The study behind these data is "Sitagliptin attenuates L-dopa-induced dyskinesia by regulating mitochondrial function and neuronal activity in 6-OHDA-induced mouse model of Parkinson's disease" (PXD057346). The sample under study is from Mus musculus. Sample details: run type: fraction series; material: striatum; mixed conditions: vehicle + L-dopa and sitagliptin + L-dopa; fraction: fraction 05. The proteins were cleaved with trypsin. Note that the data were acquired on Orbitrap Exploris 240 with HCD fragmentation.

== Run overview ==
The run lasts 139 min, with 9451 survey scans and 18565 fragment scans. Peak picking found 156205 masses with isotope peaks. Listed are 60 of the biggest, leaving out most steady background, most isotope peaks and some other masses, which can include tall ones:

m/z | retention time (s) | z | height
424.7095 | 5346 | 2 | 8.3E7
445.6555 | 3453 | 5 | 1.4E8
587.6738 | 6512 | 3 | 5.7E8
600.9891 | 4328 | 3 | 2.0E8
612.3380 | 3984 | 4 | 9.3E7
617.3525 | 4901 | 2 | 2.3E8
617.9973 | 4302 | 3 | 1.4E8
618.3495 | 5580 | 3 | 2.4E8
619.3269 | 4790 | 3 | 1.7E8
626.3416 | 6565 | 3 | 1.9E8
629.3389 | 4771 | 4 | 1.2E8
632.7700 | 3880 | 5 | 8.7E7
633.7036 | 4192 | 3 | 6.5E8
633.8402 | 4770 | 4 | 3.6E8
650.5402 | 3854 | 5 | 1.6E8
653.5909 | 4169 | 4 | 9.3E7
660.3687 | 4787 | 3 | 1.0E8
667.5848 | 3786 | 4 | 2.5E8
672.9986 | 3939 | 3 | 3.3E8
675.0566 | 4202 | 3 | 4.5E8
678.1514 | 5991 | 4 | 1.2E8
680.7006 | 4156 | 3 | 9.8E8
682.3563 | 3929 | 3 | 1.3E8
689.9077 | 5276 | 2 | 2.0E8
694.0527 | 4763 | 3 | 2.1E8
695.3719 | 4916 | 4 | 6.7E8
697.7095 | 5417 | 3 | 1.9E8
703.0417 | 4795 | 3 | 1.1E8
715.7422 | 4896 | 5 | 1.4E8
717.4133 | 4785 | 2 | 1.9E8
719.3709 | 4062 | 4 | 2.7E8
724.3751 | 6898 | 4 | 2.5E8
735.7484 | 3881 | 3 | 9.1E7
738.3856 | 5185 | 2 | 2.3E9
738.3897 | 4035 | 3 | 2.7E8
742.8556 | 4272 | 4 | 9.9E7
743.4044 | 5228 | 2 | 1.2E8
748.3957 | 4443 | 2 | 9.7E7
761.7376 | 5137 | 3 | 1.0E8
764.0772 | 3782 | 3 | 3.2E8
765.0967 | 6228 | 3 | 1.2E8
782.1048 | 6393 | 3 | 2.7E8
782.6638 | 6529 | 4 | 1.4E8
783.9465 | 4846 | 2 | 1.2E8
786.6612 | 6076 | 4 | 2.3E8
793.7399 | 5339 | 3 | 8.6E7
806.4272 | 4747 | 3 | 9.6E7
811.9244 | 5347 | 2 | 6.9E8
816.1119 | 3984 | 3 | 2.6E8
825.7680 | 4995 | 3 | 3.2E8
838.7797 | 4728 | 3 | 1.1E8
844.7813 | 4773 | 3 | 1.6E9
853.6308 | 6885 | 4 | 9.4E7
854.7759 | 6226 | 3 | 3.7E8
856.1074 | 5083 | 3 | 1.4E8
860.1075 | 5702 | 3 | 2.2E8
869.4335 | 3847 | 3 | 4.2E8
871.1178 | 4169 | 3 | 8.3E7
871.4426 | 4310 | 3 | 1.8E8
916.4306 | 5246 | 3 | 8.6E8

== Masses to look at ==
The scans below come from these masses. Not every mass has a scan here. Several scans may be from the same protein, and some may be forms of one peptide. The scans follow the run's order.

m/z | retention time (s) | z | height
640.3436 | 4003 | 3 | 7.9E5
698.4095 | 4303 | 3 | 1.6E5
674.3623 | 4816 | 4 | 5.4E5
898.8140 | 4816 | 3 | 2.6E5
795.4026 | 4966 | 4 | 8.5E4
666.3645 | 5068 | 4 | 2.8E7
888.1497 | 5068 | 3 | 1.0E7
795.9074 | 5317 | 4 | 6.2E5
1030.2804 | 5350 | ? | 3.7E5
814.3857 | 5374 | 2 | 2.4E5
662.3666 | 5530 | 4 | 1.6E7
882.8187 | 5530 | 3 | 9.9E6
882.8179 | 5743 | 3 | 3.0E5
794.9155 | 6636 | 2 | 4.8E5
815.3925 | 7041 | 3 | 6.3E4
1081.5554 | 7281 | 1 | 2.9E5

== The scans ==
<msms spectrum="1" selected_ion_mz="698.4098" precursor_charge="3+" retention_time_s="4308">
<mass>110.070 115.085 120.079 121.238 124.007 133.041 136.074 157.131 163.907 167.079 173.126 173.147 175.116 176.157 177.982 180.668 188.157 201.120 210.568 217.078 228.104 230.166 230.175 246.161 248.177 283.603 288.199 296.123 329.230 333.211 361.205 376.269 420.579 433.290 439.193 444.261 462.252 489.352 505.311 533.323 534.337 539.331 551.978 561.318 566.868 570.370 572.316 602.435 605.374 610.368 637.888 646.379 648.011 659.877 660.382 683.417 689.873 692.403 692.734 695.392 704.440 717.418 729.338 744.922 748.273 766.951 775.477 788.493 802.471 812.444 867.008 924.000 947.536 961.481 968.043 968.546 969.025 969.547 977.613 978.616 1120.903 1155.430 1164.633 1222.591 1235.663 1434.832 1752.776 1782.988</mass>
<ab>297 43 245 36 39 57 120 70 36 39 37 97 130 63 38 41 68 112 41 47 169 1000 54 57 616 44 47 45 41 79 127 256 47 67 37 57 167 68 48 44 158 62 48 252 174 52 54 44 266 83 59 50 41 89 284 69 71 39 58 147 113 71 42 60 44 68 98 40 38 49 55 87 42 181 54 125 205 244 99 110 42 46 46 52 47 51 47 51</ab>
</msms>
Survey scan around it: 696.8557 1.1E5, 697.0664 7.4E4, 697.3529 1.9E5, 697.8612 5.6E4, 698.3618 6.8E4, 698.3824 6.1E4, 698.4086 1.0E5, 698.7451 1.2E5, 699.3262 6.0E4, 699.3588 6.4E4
Identified fragments:
376.27: y1 +K[TMT6plex]
433.29: y2 +G
534.34: y3 +T
605.37: y4 +A
704.44: y5 +V
775.48: y6 +A
566.87: y7^2 +K[TMT6plex]
717.42: y9^2 +WD
766.95: y10^2 +V
867.01: y12^2 +TV
361.21: b1 +[TMT6plex]-M
462.25: b2 +T
561.32: b3 +V
660.38: b4 +V
961.48: b6 +WD
659.88: b7^2 +K[TMT6plex]
695.39: b8^2 +A
744.92: b9^2 +V
333.21: a1
533.32: a3
692.40: prec-H2O^3
692.73: prec-NH3^3
230.17: cleaved tag
Peptide call: [TMT6plex]-MTVVWDK[TMT6plex]AVATGK[TMT6plex]
Posterior probability: 99%
Also possible: nothing close
From: Dihydropyrimidinase-related protein 1 (Crmp1, P97427)

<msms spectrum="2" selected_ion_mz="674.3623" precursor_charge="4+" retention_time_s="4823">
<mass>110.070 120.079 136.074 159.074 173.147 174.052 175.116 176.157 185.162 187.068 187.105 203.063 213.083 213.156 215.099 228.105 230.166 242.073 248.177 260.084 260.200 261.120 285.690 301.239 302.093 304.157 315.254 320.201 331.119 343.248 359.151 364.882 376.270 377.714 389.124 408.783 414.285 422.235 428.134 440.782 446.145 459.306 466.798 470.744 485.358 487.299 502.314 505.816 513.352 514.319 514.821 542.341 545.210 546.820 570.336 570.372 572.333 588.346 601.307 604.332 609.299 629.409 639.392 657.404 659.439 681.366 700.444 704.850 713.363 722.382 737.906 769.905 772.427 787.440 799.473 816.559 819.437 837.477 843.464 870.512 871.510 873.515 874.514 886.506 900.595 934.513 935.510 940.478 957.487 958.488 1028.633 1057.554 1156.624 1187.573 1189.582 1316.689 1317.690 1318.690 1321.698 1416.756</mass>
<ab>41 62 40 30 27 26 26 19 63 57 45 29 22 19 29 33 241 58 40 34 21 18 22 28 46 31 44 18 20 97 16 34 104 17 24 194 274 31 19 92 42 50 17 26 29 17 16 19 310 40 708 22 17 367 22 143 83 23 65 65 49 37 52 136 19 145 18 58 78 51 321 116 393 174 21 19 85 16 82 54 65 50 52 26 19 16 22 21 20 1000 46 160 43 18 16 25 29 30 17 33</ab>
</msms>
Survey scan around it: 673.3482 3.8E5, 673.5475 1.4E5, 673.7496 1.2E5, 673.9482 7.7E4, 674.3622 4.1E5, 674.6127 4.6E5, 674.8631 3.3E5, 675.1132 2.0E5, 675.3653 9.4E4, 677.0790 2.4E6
Identified fragments:
376.27: y1 +K[TMT6plex]
440.78: y3^2 +K[TMT6plex]M[Oxidation]
546.82: y5^2 +PD
364.88: y5^3
604.33: y6^2 +D
713.36: y7^2 +W[Dioxidation]
769.91: y8^2 +I
819.44: y9^2 +V
343.25: b1 +[TMT6plex]-I
414.29: b2 +A
513.35: b3 +V
570.37: b4 +G
657.40: b5 +S
772.43: b6 +D
843.46: b7 +A
958.49: b8 +D
1057.55: b9 +V
1156.62: b10 +V
459.31: y2-CH4SO
816.56: y3-CH4SO
408.78: y3-CH4SO^2
1028.63: y5-CH4SO
514.82: y5-CH4SO^2
572.33: y6-CH4SO^2
681.37: y7-CH4SO^2
704.85: y7-NH3^2
737.91: y8-CH4SO^2
787.44: y9-CH4SO^2
639.39: b5-H2O
940.48: b8-H2O
315.25: a1
485.36: a3
629.41: a5
159.07: internal DA-CO
185.16: internal VI-CO
187.07: internal DA
187.11: internal DV-CO
203.06: internal SD
213.08: internal DP
213.16: internal VI
215.10: internal DV
242.07: internal GSD-H2O
260.08: internal GSD
302.09: internal DAD
331.12: internal GSDA
359.15: internal VGSD
389.12: internal SDAD
570.34: internal PDK[TMT6plex]
230.17: cleaved tag
Peptide call: [TMT6plex]-IAVGSDADVVIW[Dioxidation]DPDK[TMT6plex]M[Oxidation]K[TMT6plex]
Posterior probability: 90%
Also possible: nothing close
From: Dihydropyrimidinase-related protein 1 (Crmp1, P97427)

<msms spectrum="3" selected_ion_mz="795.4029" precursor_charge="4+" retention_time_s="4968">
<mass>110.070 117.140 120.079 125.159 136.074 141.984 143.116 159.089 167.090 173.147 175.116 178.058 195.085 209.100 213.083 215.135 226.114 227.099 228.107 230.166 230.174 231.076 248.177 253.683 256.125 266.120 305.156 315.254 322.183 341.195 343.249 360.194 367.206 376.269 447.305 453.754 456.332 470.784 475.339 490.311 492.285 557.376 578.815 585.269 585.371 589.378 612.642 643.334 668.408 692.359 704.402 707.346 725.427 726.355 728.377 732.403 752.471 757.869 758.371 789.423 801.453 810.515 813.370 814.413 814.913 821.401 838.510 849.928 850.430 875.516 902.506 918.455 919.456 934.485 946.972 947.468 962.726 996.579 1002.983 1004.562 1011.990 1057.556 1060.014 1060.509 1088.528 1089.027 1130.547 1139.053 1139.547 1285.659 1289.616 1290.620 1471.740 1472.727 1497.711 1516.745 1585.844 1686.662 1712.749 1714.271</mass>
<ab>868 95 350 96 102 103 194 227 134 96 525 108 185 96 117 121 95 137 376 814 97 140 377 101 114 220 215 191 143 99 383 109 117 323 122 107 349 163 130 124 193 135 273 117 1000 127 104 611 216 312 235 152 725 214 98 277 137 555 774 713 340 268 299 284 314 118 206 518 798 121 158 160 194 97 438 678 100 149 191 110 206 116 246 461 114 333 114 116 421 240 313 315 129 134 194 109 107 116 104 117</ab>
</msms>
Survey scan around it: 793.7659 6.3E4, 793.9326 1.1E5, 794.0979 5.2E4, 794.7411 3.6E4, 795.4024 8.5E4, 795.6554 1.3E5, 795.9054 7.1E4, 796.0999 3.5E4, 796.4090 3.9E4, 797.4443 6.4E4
Identified fragments:
175.12: y1 +R
322.18: y2 +F
492.29: y4 +AV
692.36: y6 +AE
821.40: y7 +E
934.49: y8 +L
1289.62: y11 +PEE
757.87: y13^2 +S[Dehydrated]R
814.41: y14^2 +L
849.93: y15^2 +A
918.46: y16^2 +H
612.64: y16^3
946.97: y17^2 +G
1060.01: y19^2 +PE
1088.53: y20^2 +G
1139.05: y21^2 +T
343.25: b1 +[TMT6plex]-I
456.33: b2 +L
585.37: b3 +E
732.40: b4 +M[Oxidation]
789.42: b5 +G
902.51: b6 +I
305.16: y2-NH3
1497.71: y13-NH3
1002.98: y18-NH3^2
668.41: b4-CH4SO
725.43: b5-CH4SO
838.51: b6-CH4SO
996.58: b8-CH4SO
315.25: a1
557.38: a3
256.13: internal TGP
266.12: internal GHA
110.07: H immonium
120.08: F immonium
230.17: cleaved tag
758.37: y13^2 isotope
814.91: y14^2 isotope
850.43: y15^2 isotope
947.47: y17^2 isotope
1060.51: y19^2 isotope
1290.62: y11 isotope
Peptide call: [TMT6plex]-ILEM[Oxidation]GITGPEGHALS[Dehydrated]RPEELEAEAVFR
Posterior probability: 85%
Also possible: nothing close
From: Dihydropyrimidinase-related protein 1 (Crmp1, P97427)

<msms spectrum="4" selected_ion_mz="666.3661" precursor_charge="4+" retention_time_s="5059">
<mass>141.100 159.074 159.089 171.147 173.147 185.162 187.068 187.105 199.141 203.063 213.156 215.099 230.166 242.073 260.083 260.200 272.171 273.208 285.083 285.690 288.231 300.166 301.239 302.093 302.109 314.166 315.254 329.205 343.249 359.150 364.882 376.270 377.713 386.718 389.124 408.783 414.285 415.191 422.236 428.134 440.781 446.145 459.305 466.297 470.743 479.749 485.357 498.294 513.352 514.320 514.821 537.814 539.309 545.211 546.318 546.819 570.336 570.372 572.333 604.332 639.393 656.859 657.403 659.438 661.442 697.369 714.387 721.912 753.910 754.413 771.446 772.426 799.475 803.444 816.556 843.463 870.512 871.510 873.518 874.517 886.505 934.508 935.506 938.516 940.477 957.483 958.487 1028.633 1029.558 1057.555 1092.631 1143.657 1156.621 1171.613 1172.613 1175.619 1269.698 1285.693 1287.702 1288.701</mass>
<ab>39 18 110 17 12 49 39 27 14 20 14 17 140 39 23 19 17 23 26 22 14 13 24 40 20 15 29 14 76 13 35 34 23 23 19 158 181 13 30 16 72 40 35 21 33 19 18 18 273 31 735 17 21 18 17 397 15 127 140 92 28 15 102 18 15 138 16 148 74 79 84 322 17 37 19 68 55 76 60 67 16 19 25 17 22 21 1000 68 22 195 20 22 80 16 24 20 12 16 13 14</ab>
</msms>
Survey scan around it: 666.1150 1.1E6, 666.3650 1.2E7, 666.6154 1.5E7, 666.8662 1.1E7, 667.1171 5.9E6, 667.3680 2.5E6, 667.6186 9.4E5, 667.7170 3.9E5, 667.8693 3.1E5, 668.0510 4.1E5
Against scan 2, this peptide measures about 31.98 Da lighter. Shared peaks include scan 2's b8, b9, b10, y1, y3^2, y5^2, y5^3 and y6^2. Shifted by that mass, divided by the ion's charge: that scan's y7^2 to 697.37, y8^2 to 753.91, y9^2 to 803.44.
Identified fragments:
376.27: y1 +K[TMT6plex]
440.78: y3^2 +K[TMT6plex]M[Oxidation]
498.29: y4^2 +D
1092.63: y5 +P
546.82: y5^2
364.88: y5^3
604.33: y6^2 +D
697.37: y7^2 +W
753.91: y8^2 +I
803.44: y9^2 +V
343.25: b1 +[TMT6plex]-I
414.29: b2 +A
513.35: b3 +V
570.37: b4 +G
657.40: b5 +S
772.43: b6 +D
843.46: b7 +A
958.49: b8 +D
1057.56: b9 +V
1156.62: b10 +V
1269.70: b11 +I
459.31: y2-CH4SO
816.56: y3-CH4SO
408.78: y3-CH4SO^2
466.30: y4-CH4SO^2
1028.63: y5-CH4SO
514.82: y5-CH4SO^2
537.81: y5-H2O^2
1143.66: y6-CH4SO
572.33: y6-CH4SO^2
721.91: y8-CH4SO^2
771.45: y9-CH4SO^2
639.39: b5-H2O
754.41: b6-H2O
940.48: b8-H2O
315.25: a1
485.36: a3
1029.56: a9
159.07: internal DA-CO
171.15: internal VV-CO
185.16: internal VI-CO
187.07: internal DA
187.11: internal DV-CO
199.14: internal VV
203.06: internal SD
213.16: internal VI
215.10: internal DV
242.07: internal GSD-H2O
260.08: internal GSD
272.17: internal IW-CO
300.17: internal IW
302.09: internal DAD
302.11: internal WD
314.17: internal DVV
359.15: internal VGSD
389.12: internal SDAD
415.19: internal IWD
570.34: internal PDK[TMT6plex]
159.09: W immonium
230.17: cleaved tag
Peptide call: [TMT6plex]-IAVGSDADVVIWDPDK[TMT6plex]M[Oxidation]K[TMT6plex]
Posterior probability: 99%
Also possible: nothing close
From: Dihydropyrimidinase-related protein 1 (Crmp1, P97427)

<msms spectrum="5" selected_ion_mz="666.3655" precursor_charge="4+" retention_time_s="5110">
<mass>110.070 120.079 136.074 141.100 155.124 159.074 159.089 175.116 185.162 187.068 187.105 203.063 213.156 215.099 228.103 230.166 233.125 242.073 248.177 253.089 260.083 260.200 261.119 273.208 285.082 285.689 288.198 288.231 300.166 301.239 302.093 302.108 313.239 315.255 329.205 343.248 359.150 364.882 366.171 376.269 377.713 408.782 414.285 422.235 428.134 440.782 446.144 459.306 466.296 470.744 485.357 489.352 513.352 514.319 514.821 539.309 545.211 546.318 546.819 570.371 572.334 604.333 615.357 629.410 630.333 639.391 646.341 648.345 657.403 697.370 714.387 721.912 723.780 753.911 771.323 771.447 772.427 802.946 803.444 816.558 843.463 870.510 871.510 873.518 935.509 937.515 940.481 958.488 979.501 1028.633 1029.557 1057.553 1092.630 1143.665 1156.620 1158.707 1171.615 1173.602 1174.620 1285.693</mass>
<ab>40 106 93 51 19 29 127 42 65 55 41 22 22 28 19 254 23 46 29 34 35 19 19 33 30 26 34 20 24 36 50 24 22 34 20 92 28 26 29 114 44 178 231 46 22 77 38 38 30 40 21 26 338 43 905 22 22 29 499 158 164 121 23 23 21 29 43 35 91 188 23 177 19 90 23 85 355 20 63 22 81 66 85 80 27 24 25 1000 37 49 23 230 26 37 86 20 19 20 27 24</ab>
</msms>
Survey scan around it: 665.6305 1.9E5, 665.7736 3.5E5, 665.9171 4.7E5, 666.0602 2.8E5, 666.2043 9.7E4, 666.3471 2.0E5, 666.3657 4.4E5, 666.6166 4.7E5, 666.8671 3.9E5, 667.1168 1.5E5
The same precursor as scan 4. Shared peaks include that scan's y3^2, y5, y5^2, y5^3, y6^2, y7^2, y8^2 and y9^2.
Identified fragments:
376.27: y1 +K[TMT6plex]
440.78: y3^2 +K[TMT6plex]M[Oxidation]
1092.63: y5 +PD
546.82: y5^2
364.88: y5^3
604.33: y6^2 +D
697.37: y7^2 +W
753.91: y8^2 +I
803.44: y9^2 +V
343.25: b1 +[TMT6plex]-I
414.29: b2 +A
513.35: b3 +V
570.37: b4 +G
657.40: b5 +S
772.43: b6 +D
843.46: b7 +A
958.49: b8 +D
1057.55: b9 +V
1156.62: b10 +V
459.31: y2-CH4SO
816.56: y3-CH4SO
408.78: y3-CH4SO^2
1028.63: y5-CH4SO
514.82: y5-CH4SO^2
1143.67: y6-CH4SO
572.33: y6-CH4SO^2
721.91: y8-CH4SO^2
771.45: y9-CH4SO^2
639.39: b5-H2O
940.48: b8-H2O
315.26: a1
485.36: a3
629.41: a5
1029.56: a9
159.07: internal DA-CO
185.16: internal VI-CO
187.07: internal DA
187.11: internal DV-CO
203.06: internal SD
213.16: internal VI
215.10: internal DV
242.07: internal GSD-H2O
260.08: internal GSD
300.17: internal IW
302.09: internal DAD
302.11: internal WD
359.15: internal VGSD
159.09: W immonium
230.17: cleaved tag
Peptide call: [TMT6plex]-IAVGSDADVVIWDPDK[TMT6plex]M[Oxidation]K[TMT6plex]
Posterior probability: 99%
Also possible: nothing close
From: Dihydropyrimidinase-related protein 1 (Crmp1, P97427)

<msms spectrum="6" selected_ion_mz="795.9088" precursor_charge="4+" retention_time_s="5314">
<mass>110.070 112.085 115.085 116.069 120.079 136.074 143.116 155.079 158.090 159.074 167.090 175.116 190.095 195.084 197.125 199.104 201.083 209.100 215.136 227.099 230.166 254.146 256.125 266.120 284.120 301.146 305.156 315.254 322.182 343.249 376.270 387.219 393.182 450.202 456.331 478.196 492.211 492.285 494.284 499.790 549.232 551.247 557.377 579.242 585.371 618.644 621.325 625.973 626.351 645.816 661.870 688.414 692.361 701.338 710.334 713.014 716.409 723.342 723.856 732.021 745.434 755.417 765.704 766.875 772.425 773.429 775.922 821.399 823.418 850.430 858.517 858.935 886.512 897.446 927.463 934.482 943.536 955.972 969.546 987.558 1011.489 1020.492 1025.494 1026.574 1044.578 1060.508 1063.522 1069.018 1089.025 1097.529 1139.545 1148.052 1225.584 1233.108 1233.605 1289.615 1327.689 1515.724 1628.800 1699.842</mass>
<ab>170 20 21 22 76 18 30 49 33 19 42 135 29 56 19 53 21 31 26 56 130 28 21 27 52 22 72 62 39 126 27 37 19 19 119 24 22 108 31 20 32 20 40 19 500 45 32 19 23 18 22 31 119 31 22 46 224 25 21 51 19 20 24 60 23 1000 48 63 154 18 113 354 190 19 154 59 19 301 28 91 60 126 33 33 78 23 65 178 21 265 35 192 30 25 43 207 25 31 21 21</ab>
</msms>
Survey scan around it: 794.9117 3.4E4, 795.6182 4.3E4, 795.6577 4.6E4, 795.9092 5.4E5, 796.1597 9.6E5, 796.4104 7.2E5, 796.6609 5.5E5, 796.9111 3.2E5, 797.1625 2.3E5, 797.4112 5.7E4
Compared with scan 3, the neutral mass is about 2.02 Da heavier. The peaks in common include scan 3's b3, y1, y2, y4, y6, y7, y8 and y11.
Identified fragments:
175.12: y1 +R
322.18: y2 +F
492.29: y4 +AV
621.33: y5 +E
692.36: y6 +A
821.40: y7 +E
934.48: y8 +L
1063.52: y9 +E
1289.62: y11 +PE
766.88: y13^2 +SR
823.42: y14^2 +L
858.94: y15^2 +A
927.46: y16^2 +H
618.64: y16^3
955.97: y17^2 +G
1020.49: y18^2 +E
1069.02: y19^2 +P
713.01: y19^3
1097.53: y20^2 +G
732.02: y20^3
1148.05: y21^2 +T
765.70: y21^3
1233.11: y23^2 +GI
343.25: b1 +[TMT6plex]-I
456.33: b2 +L
585.37: b3 +E
716.41: b4 +M
773.43: b5 +G
886.51: b6 +I
987.56: b7 +T
1044.58: b8 +G
1327.69: b11 +PEG
158.09: y1-NH3
305.16: y2-NH3
1515.72: y13-NH3
1628.80: y14-NH3
1699.84: y15-NH3
850.43: y15-NH3^2
1011.49: y18-H2O^2
1060.51: y19-NH3^2
1089.03: y20-NH3^2
1139.55: y21-NH3^2
755.42: b5-H2O
969.55: b7-H2O
1026.57: b8-H2O
315.25: a1
557.38: a3
688.41: a4
745.43: a5
858.52: a6
155.08: internal GP
159.07: internal TG
167.09: internal GH-CO
195.08: internal GH
197.13: internal IT-H2O
199.10: internal PE-CO
201.08: internal EA
209.10: internal HA
215.14: internal IT
227.10: internal PE
256.13: internal TGP
266.12: internal GHA
284.12: internal GPE
492.21: internal PEGHA
110.07: H immonium
112.09: R-NH3 immonium
120.08: F immonium
230.17: cleaved tag
1233.61: y23^2 isotope
Peptide call: [TMT6plex]-ILEMGITGPEGHALSRPEELEAEAVFR
Posterior probability: 99%
Also possible: nothing close
From: Dihydropyrimidinase-related protein 1 (Crmp1, P97427)

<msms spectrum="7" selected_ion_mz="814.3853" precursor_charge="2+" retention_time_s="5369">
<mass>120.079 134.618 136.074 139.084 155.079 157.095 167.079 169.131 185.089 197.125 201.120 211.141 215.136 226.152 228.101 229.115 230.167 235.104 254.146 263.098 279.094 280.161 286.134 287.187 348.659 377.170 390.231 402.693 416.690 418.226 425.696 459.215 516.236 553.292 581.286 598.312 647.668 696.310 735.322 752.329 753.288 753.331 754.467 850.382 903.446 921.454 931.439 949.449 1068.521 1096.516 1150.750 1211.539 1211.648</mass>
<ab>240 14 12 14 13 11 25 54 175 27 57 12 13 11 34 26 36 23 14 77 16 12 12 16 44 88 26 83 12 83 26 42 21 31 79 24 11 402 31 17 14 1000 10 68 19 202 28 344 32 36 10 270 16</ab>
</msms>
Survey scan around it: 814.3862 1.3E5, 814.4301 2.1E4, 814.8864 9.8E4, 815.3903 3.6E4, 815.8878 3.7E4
Identified fragments:
287.19: b1 +[TMT6plex]-G
418.23: b2 +M
581.29: b3 +Y
696.31: b4 +D
753.33: b5 +G
850.38: b6 +P
949.45: b7 +V
735.32: b5-H2O
931.44: b7-H2O
390.23: a2
553.29: a3
921.45: a7
155.08: internal GP
169.13: internal PV-CO
197.13: internal PV
201.12: internal EV-CO
229.12: internal EV
254.15: internal GPV
279.09: internal YD
136.07: Y immonium
230.17: cleaved tag
Peptide call: [TMT6plex]-GMYDGPVYEVPAT
Posterior probability: 99%
Also possible: nothing close
From: Dihydropyrimidinase-related protein 1 (Crmp1, P97427)

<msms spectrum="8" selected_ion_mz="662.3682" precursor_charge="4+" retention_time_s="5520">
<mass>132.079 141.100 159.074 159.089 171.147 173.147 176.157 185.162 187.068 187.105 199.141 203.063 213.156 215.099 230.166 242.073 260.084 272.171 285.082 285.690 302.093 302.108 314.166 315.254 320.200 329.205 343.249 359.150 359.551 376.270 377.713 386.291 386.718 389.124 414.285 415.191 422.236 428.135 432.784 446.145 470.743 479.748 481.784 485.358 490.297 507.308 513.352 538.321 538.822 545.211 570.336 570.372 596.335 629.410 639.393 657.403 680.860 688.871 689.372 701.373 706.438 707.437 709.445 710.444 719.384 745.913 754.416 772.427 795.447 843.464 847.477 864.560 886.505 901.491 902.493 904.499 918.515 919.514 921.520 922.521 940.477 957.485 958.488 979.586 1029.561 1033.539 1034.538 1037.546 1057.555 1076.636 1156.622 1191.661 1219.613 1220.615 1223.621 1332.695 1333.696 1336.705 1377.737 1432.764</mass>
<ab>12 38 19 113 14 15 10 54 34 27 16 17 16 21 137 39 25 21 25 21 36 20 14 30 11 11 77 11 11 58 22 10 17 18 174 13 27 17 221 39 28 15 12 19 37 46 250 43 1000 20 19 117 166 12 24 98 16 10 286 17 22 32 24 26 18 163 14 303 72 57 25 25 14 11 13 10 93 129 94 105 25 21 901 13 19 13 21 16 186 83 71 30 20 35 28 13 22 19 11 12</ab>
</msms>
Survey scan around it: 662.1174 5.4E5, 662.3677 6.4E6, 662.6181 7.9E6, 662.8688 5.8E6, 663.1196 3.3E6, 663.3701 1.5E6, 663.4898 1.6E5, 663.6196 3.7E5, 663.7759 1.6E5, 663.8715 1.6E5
Relative to scan 5, the neutral mass is about 15.99 Da lighter. Shared peaks include that scan's b4, b5, b6, b7, b8, b9, b10 and y1. Shifted by that mass, divided by the ion's charge: that scan's y3^2 to 432.78, y5 to 1076.64, y5^2 to 538.82, y5^3 to 359.55, y6^2 to 596.34.
Identified fragments:
376.27: y1 +K[TMT6plex]
507.31: y2 +M
864.56: y3 +K[TMT6plex]
432.78: y3^2
979.59: y4 +D
490.30: y4^2
1076.64: y5 +P
538.82: y5^2
359.55: y5^3
1191.66: y6 +D
596.34: y6^2
1377.74: y7 +W
689.37: y7^2
745.91: y8^2 +I
795.45: y9^2 +V
902.49: y11^2 +DV
343.25: b1 +[TMT6plex]-I
414.29: b2 +A
513.35: b3 +V
570.37: b4 +G
657.40: b5 +S
772.43: b6 +D
843.46: b7 +A
958.49: b8 +D
1057.56: b9 +V
1156.62: b10 +V
481.78: y4-NH3^2
680.86: y7-NH3^2
639.39: b5-H2O
754.42: b6-H2O
940.48: b8-H2O
315.25: a1
386.29: a2
485.36: a3
629.41: a5
1029.56: a9
159.07: internal DA-CO
171.15: internal VV-CO
185.16: internal VI-CO
187.07: internal DA
187.11: internal DV-CO
199.14: internal VV
203.06: internal SD
213.16: internal VI
215.10: internal DV
242.07: internal GSD-H2O
260.08: internal GSD
302.09: internal DAD
302.11: internal WD
314.17: internal DVV
359.15: internal VGSD
389.12: internal SDAD
415.19: internal IWD
570.34: internal PDK[TMT6plex]
701.37: internal PDK[TMT6plex]M
159.09: W immonium
230.17: cleaved tag
Peptide call: [TMT6plex]-IAVGSDADVVIWDPDK[TMT6plex]MK[TMT6plex]
Posterior probability: 99%
Also possible: nothing close
From: Dihydropyrimidinase-related protein 1 (Crmp1, P97427)

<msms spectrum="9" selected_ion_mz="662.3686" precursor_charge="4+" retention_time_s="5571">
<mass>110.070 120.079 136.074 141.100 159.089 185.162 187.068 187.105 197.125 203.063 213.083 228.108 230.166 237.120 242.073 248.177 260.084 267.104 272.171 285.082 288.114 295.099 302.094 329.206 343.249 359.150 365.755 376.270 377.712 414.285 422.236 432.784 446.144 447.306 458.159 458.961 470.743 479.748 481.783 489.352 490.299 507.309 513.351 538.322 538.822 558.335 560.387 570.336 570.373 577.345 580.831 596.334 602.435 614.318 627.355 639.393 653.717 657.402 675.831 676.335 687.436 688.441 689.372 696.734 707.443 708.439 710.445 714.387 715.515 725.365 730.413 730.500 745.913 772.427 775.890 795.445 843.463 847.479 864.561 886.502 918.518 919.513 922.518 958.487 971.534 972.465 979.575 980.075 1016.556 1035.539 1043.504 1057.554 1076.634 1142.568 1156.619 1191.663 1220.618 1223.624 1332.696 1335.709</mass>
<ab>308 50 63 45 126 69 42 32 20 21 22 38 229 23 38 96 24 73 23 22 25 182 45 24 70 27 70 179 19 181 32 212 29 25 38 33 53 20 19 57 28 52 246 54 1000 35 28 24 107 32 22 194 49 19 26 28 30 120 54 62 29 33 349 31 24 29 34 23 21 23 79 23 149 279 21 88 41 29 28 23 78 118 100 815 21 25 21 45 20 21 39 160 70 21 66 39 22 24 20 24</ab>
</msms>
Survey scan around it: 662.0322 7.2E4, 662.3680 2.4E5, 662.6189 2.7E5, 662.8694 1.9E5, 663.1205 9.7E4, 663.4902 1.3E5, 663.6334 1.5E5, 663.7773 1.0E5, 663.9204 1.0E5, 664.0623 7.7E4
The same precursor as scan 8. Shared peaks include that scan's y4^2, y5, y5^2, y6, y6^2, y7^2, y8^2 and y9^2.
Identified fragments:
376.27: y1 +K[TMT6plex]
507.31: y2 +M
864.56: y3 +K[TMT6plex]
432.78: y3^2
490.30: y4^2 +D
1076.63: y5 +P
538.82: y5^2
1191.66: y6 +D
596.33: y6^2
689.37: y7^2 +W
745.91: y8^2 +I
795.45: y9^2 +V
343.25: b1 +[TMT6plex]-I
414.29: b2 +A
513.35: b3 +V
570.37: b4 +G
657.40: b5 +S
772.43: b6 +D
843.46: b7 +A
958.49: b8 +D
1057.55: b9 +V
1156.62: b10 +V
481.78: y4-NH3^2
639.39: b5-H2O
187.07: internal DA
203.06: internal SD
213.08: internal DP
242.07: internal GSD-H2O
260.08: internal GSD
302.09: internal DAD
359.15: internal VGSD
570.34: internal PDK[TMT6plex]
159.09: W immonium
230.17: cleaved tag
Peptide call: [TMT6plex]-IAVGSDADVVIWDPDK[TMT6plex]MK[TMT6plex]
Posterior probability: 99%
Also possible: nothing close
From: Dihydropyrimidinase-related protein 1 (Crmp1, P97427)

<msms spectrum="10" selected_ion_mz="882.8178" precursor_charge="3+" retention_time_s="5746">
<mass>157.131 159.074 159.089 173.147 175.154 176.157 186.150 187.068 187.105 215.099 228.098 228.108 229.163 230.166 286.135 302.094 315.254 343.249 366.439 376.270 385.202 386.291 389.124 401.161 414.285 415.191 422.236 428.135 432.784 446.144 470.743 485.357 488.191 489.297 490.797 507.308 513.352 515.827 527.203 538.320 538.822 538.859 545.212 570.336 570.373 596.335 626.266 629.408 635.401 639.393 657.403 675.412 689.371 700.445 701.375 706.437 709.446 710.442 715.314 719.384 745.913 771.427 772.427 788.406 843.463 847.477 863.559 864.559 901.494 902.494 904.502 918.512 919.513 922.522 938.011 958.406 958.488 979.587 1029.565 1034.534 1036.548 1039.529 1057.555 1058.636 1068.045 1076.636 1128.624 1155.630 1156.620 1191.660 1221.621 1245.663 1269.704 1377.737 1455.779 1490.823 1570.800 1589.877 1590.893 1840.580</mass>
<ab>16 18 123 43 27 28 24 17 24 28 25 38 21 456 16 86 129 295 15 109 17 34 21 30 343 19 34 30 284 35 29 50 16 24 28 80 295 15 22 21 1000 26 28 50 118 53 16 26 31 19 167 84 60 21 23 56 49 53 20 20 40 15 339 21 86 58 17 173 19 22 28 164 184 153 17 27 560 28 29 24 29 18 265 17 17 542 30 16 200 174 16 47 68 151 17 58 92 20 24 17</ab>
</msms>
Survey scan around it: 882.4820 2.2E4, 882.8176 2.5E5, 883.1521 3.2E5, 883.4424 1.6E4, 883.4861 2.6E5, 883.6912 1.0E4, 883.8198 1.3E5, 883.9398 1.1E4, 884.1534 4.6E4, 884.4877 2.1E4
Same neutral mass as scan 8, at another charge, but 4 min later. Recurring here: scan 8's y5, y5^2, y6, y6^2, y7, y7^2, y8^2 and y11^2.
Identified fragments:
376.27: y1 +K[TMT6plex]
507.31: y2 +M
864.56: y3 +K[TMT6plex]
432.78: y3^2
979.59: y4 +D
1076.64: y5 +P
538.82: y5^2
1191.66: y6 +D
596.34: y6^2
1377.74: y7 +W
689.37: y7^2
1490.82: y8 +I
745.91: y8^2
1589.88: y9 +V
902.49: y11^2 +DV
938.01: y12^2 +A
343.25: b1 +[TMT6plex]-I
414.29: b2 +A
513.35: b3 +V
570.37: b4 +G
657.40: b5 +S
772.43: b6 +D
843.46: b7 +A
958.49: b8 +D
1057.56: b9 +V
1156.62: b10 +V
1269.70: b11 +I
1455.78: b12 +W
1570.80: b13 +D
489.30: y2-H2O
1058.64: y5-H2O
639.39: b5-H2O
315.25: a1
386.29: a2
485.36: a3
629.41: a5
1029.57: a9
1128.62: a10
159.07: internal DA-CO
187.07: internal DA
187.11: internal DV-CO
215.10: internal DV
286.14: internal ADV
302.09: internal DAD
385.20: internal ADVV
389.12: internal SDAD
401.16: internal DADV
415.19: internal IWD
570.34: internal PDK[TMT6plex]
701.38: internal PDK[TMT6plex]M
159.09: W immonium
230.17: cleaved tag
1590.89: y9 isotope
Peptide call: [TMT6plex]-IAVGSDADVVIWDPDK[TMT6plex]MK[TMT6plex]
Posterior probability: 99%
Also possible: nothing close
From: Dihydropyrimidinase-related protein 1 (Crmp1, P97427)

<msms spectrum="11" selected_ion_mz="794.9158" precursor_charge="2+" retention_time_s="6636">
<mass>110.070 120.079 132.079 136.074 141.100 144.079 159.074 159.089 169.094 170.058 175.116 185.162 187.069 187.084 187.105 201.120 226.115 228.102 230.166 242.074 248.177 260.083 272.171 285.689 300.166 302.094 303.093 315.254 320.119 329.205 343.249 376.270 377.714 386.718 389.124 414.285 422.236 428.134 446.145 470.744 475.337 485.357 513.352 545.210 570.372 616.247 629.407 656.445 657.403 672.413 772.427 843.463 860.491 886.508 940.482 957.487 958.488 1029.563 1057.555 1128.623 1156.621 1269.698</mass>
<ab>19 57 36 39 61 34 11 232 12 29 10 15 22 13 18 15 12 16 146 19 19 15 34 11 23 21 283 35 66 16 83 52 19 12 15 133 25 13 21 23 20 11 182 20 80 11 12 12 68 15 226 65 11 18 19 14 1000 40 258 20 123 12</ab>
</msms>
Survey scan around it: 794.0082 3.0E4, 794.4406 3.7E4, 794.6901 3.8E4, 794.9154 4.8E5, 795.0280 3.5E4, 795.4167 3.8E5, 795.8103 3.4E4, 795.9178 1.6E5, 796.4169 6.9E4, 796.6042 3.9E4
Against scan 10, this peptide measures about 1057.61 Da lighter. Shared peaks include scan 10's b4, b5, b6, b7, b8, b9, b10 and b11. Moved by the same mass: that scan's y7 to 320.12 (y2 here).
Identified fragments:
320.12: y2 +WD
343.25: b1 +[TMT6plex]-I
414.29: b2 +A
513.35: b3 +V
570.37: b4 +G
657.40: b5 +S
772.43: b6 +D
843.46: b7 +A
958.49: b8 +D
1057.56: b9 +V
1156.62: b10 +V
1269.70: b11 +I
940.48: b8-H2O
315.25: a1
485.36: a3
629.41: a5
1029.56: a9
1128.62: a10
159.07: internal DA-CO
187.07: internal DA
242.07: internal GSD-H2O
260.08: internal GSD
272.17: internal IW-CO
300.17: internal IW
302.09: internal DAD
389.12: internal SDAD
159.09: W immonium
230.17: cleaved tag
Peptide call: [TMT6plex]-IAVGSDADVVIWD
Posterior probability: 99%
Also possible: nothing close
From: Dihydropyrimidinase-related protein 1 (Crmp1, P97427)

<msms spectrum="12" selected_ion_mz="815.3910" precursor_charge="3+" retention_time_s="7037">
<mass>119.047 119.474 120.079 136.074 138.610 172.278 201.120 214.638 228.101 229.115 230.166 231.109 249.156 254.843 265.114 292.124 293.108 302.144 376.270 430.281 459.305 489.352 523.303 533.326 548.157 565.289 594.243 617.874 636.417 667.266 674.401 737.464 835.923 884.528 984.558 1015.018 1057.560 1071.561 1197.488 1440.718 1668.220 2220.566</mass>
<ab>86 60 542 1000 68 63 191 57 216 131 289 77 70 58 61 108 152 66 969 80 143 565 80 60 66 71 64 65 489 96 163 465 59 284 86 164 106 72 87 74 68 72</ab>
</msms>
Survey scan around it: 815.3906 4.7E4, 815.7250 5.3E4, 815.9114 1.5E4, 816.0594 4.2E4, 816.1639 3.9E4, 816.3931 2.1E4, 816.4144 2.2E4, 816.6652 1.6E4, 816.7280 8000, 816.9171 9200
Identified fragments:
376.27: y1 +K[TMT6plex]
489.35: y2 +L
636.42: y3 +F
737.46: y4 +T
884.53: y5 +F
229.12: b2 +DL
667.27: b5 +YQM[Oxidation]
1197.49: b10
201.12: a2
265.11: internal YE-CO
292.12: internal YQ
293.11: internal YE
120.08: F immonium
136.07: Y immonium
230.17: cleaved tag
Peptide call: DLYQM[Oxidation]SDSQLYEAFTFLK[TMT6plex]
Posterior probability: 90%
Also possible: nothing close
From: Dihydropyrimidinase-related protein 1 (Crmp1, P97427)

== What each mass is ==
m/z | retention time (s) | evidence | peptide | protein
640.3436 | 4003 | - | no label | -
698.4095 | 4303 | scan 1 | [TMT6plex]-MTVVWDK[TMT6plex]AVATGK[TMT6plex] | Crmp1
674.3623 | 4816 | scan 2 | [TMT6plex]-IAVGSDADVVIW[Dioxidation]DPDK[TMT6plex]M[Oxidation]K[TMT6plex] | Crmp1
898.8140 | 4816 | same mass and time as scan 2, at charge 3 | [TMT6plex]-IAVGSDADVVIW[Dioxidation]DPDK[TMT6plex]M[Oxidation]K[TMT6plex] | Crmp1
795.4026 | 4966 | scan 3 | [TMT6plex]-ILEM[Oxidation]GITGPEGHALS[Dehydrated]RPEELEAEAVFR | Crmp1
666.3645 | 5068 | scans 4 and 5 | [TMT6plex]-IAVGSDADVVIWDPDK[TMT6plex]M[Oxidation]K[TMT6plex] | Crmp1
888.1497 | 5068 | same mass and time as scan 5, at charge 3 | [TMT6plex]-IAVGSDADVVIWDPDK[TMT6plex]M[Oxidation]K[TMT6plex] | Crmp1
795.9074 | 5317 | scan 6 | [TMT6plex]-ILEMGITGPEGHALSRPEELEAEAVFR | Crmp1
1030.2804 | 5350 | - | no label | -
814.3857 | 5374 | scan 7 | [TMT6plex]-GMYDGPVYEVPAT | Crmp1
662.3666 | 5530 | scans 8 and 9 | [TMT6plex]-IAVGSDADVVIWDPDK[TMT6plex]MK[TMT6plex] | Crmp1
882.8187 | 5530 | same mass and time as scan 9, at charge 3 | [TMT6plex]-IAVGSDADVVIWDPDK[TMT6plex]MK[TMT6plex] | Crmp1
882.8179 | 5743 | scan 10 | [TMT6plex]-IAVGSDADVVIWDPDK[TMT6plex]MK[TMT6plex] | Crmp1
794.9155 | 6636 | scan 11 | [TMT6plex]-IAVGSDADVVIWD | Crmp1
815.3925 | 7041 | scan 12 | DLYQM[Oxidation]SDSQLYEAFTFLK[TMT6plex] | Crmp1
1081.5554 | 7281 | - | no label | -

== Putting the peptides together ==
- Scans 1, 2, 3, 4, 5, 6, 7, 8, 9, 10, 11 and 12: 6 peptides of Dihydropyrimidinase-related protein 1 (Crmp1, P97427). These scans cover residues 172-189, 212-238, 362-374, 401-418 and 497-509 of its 572 residues.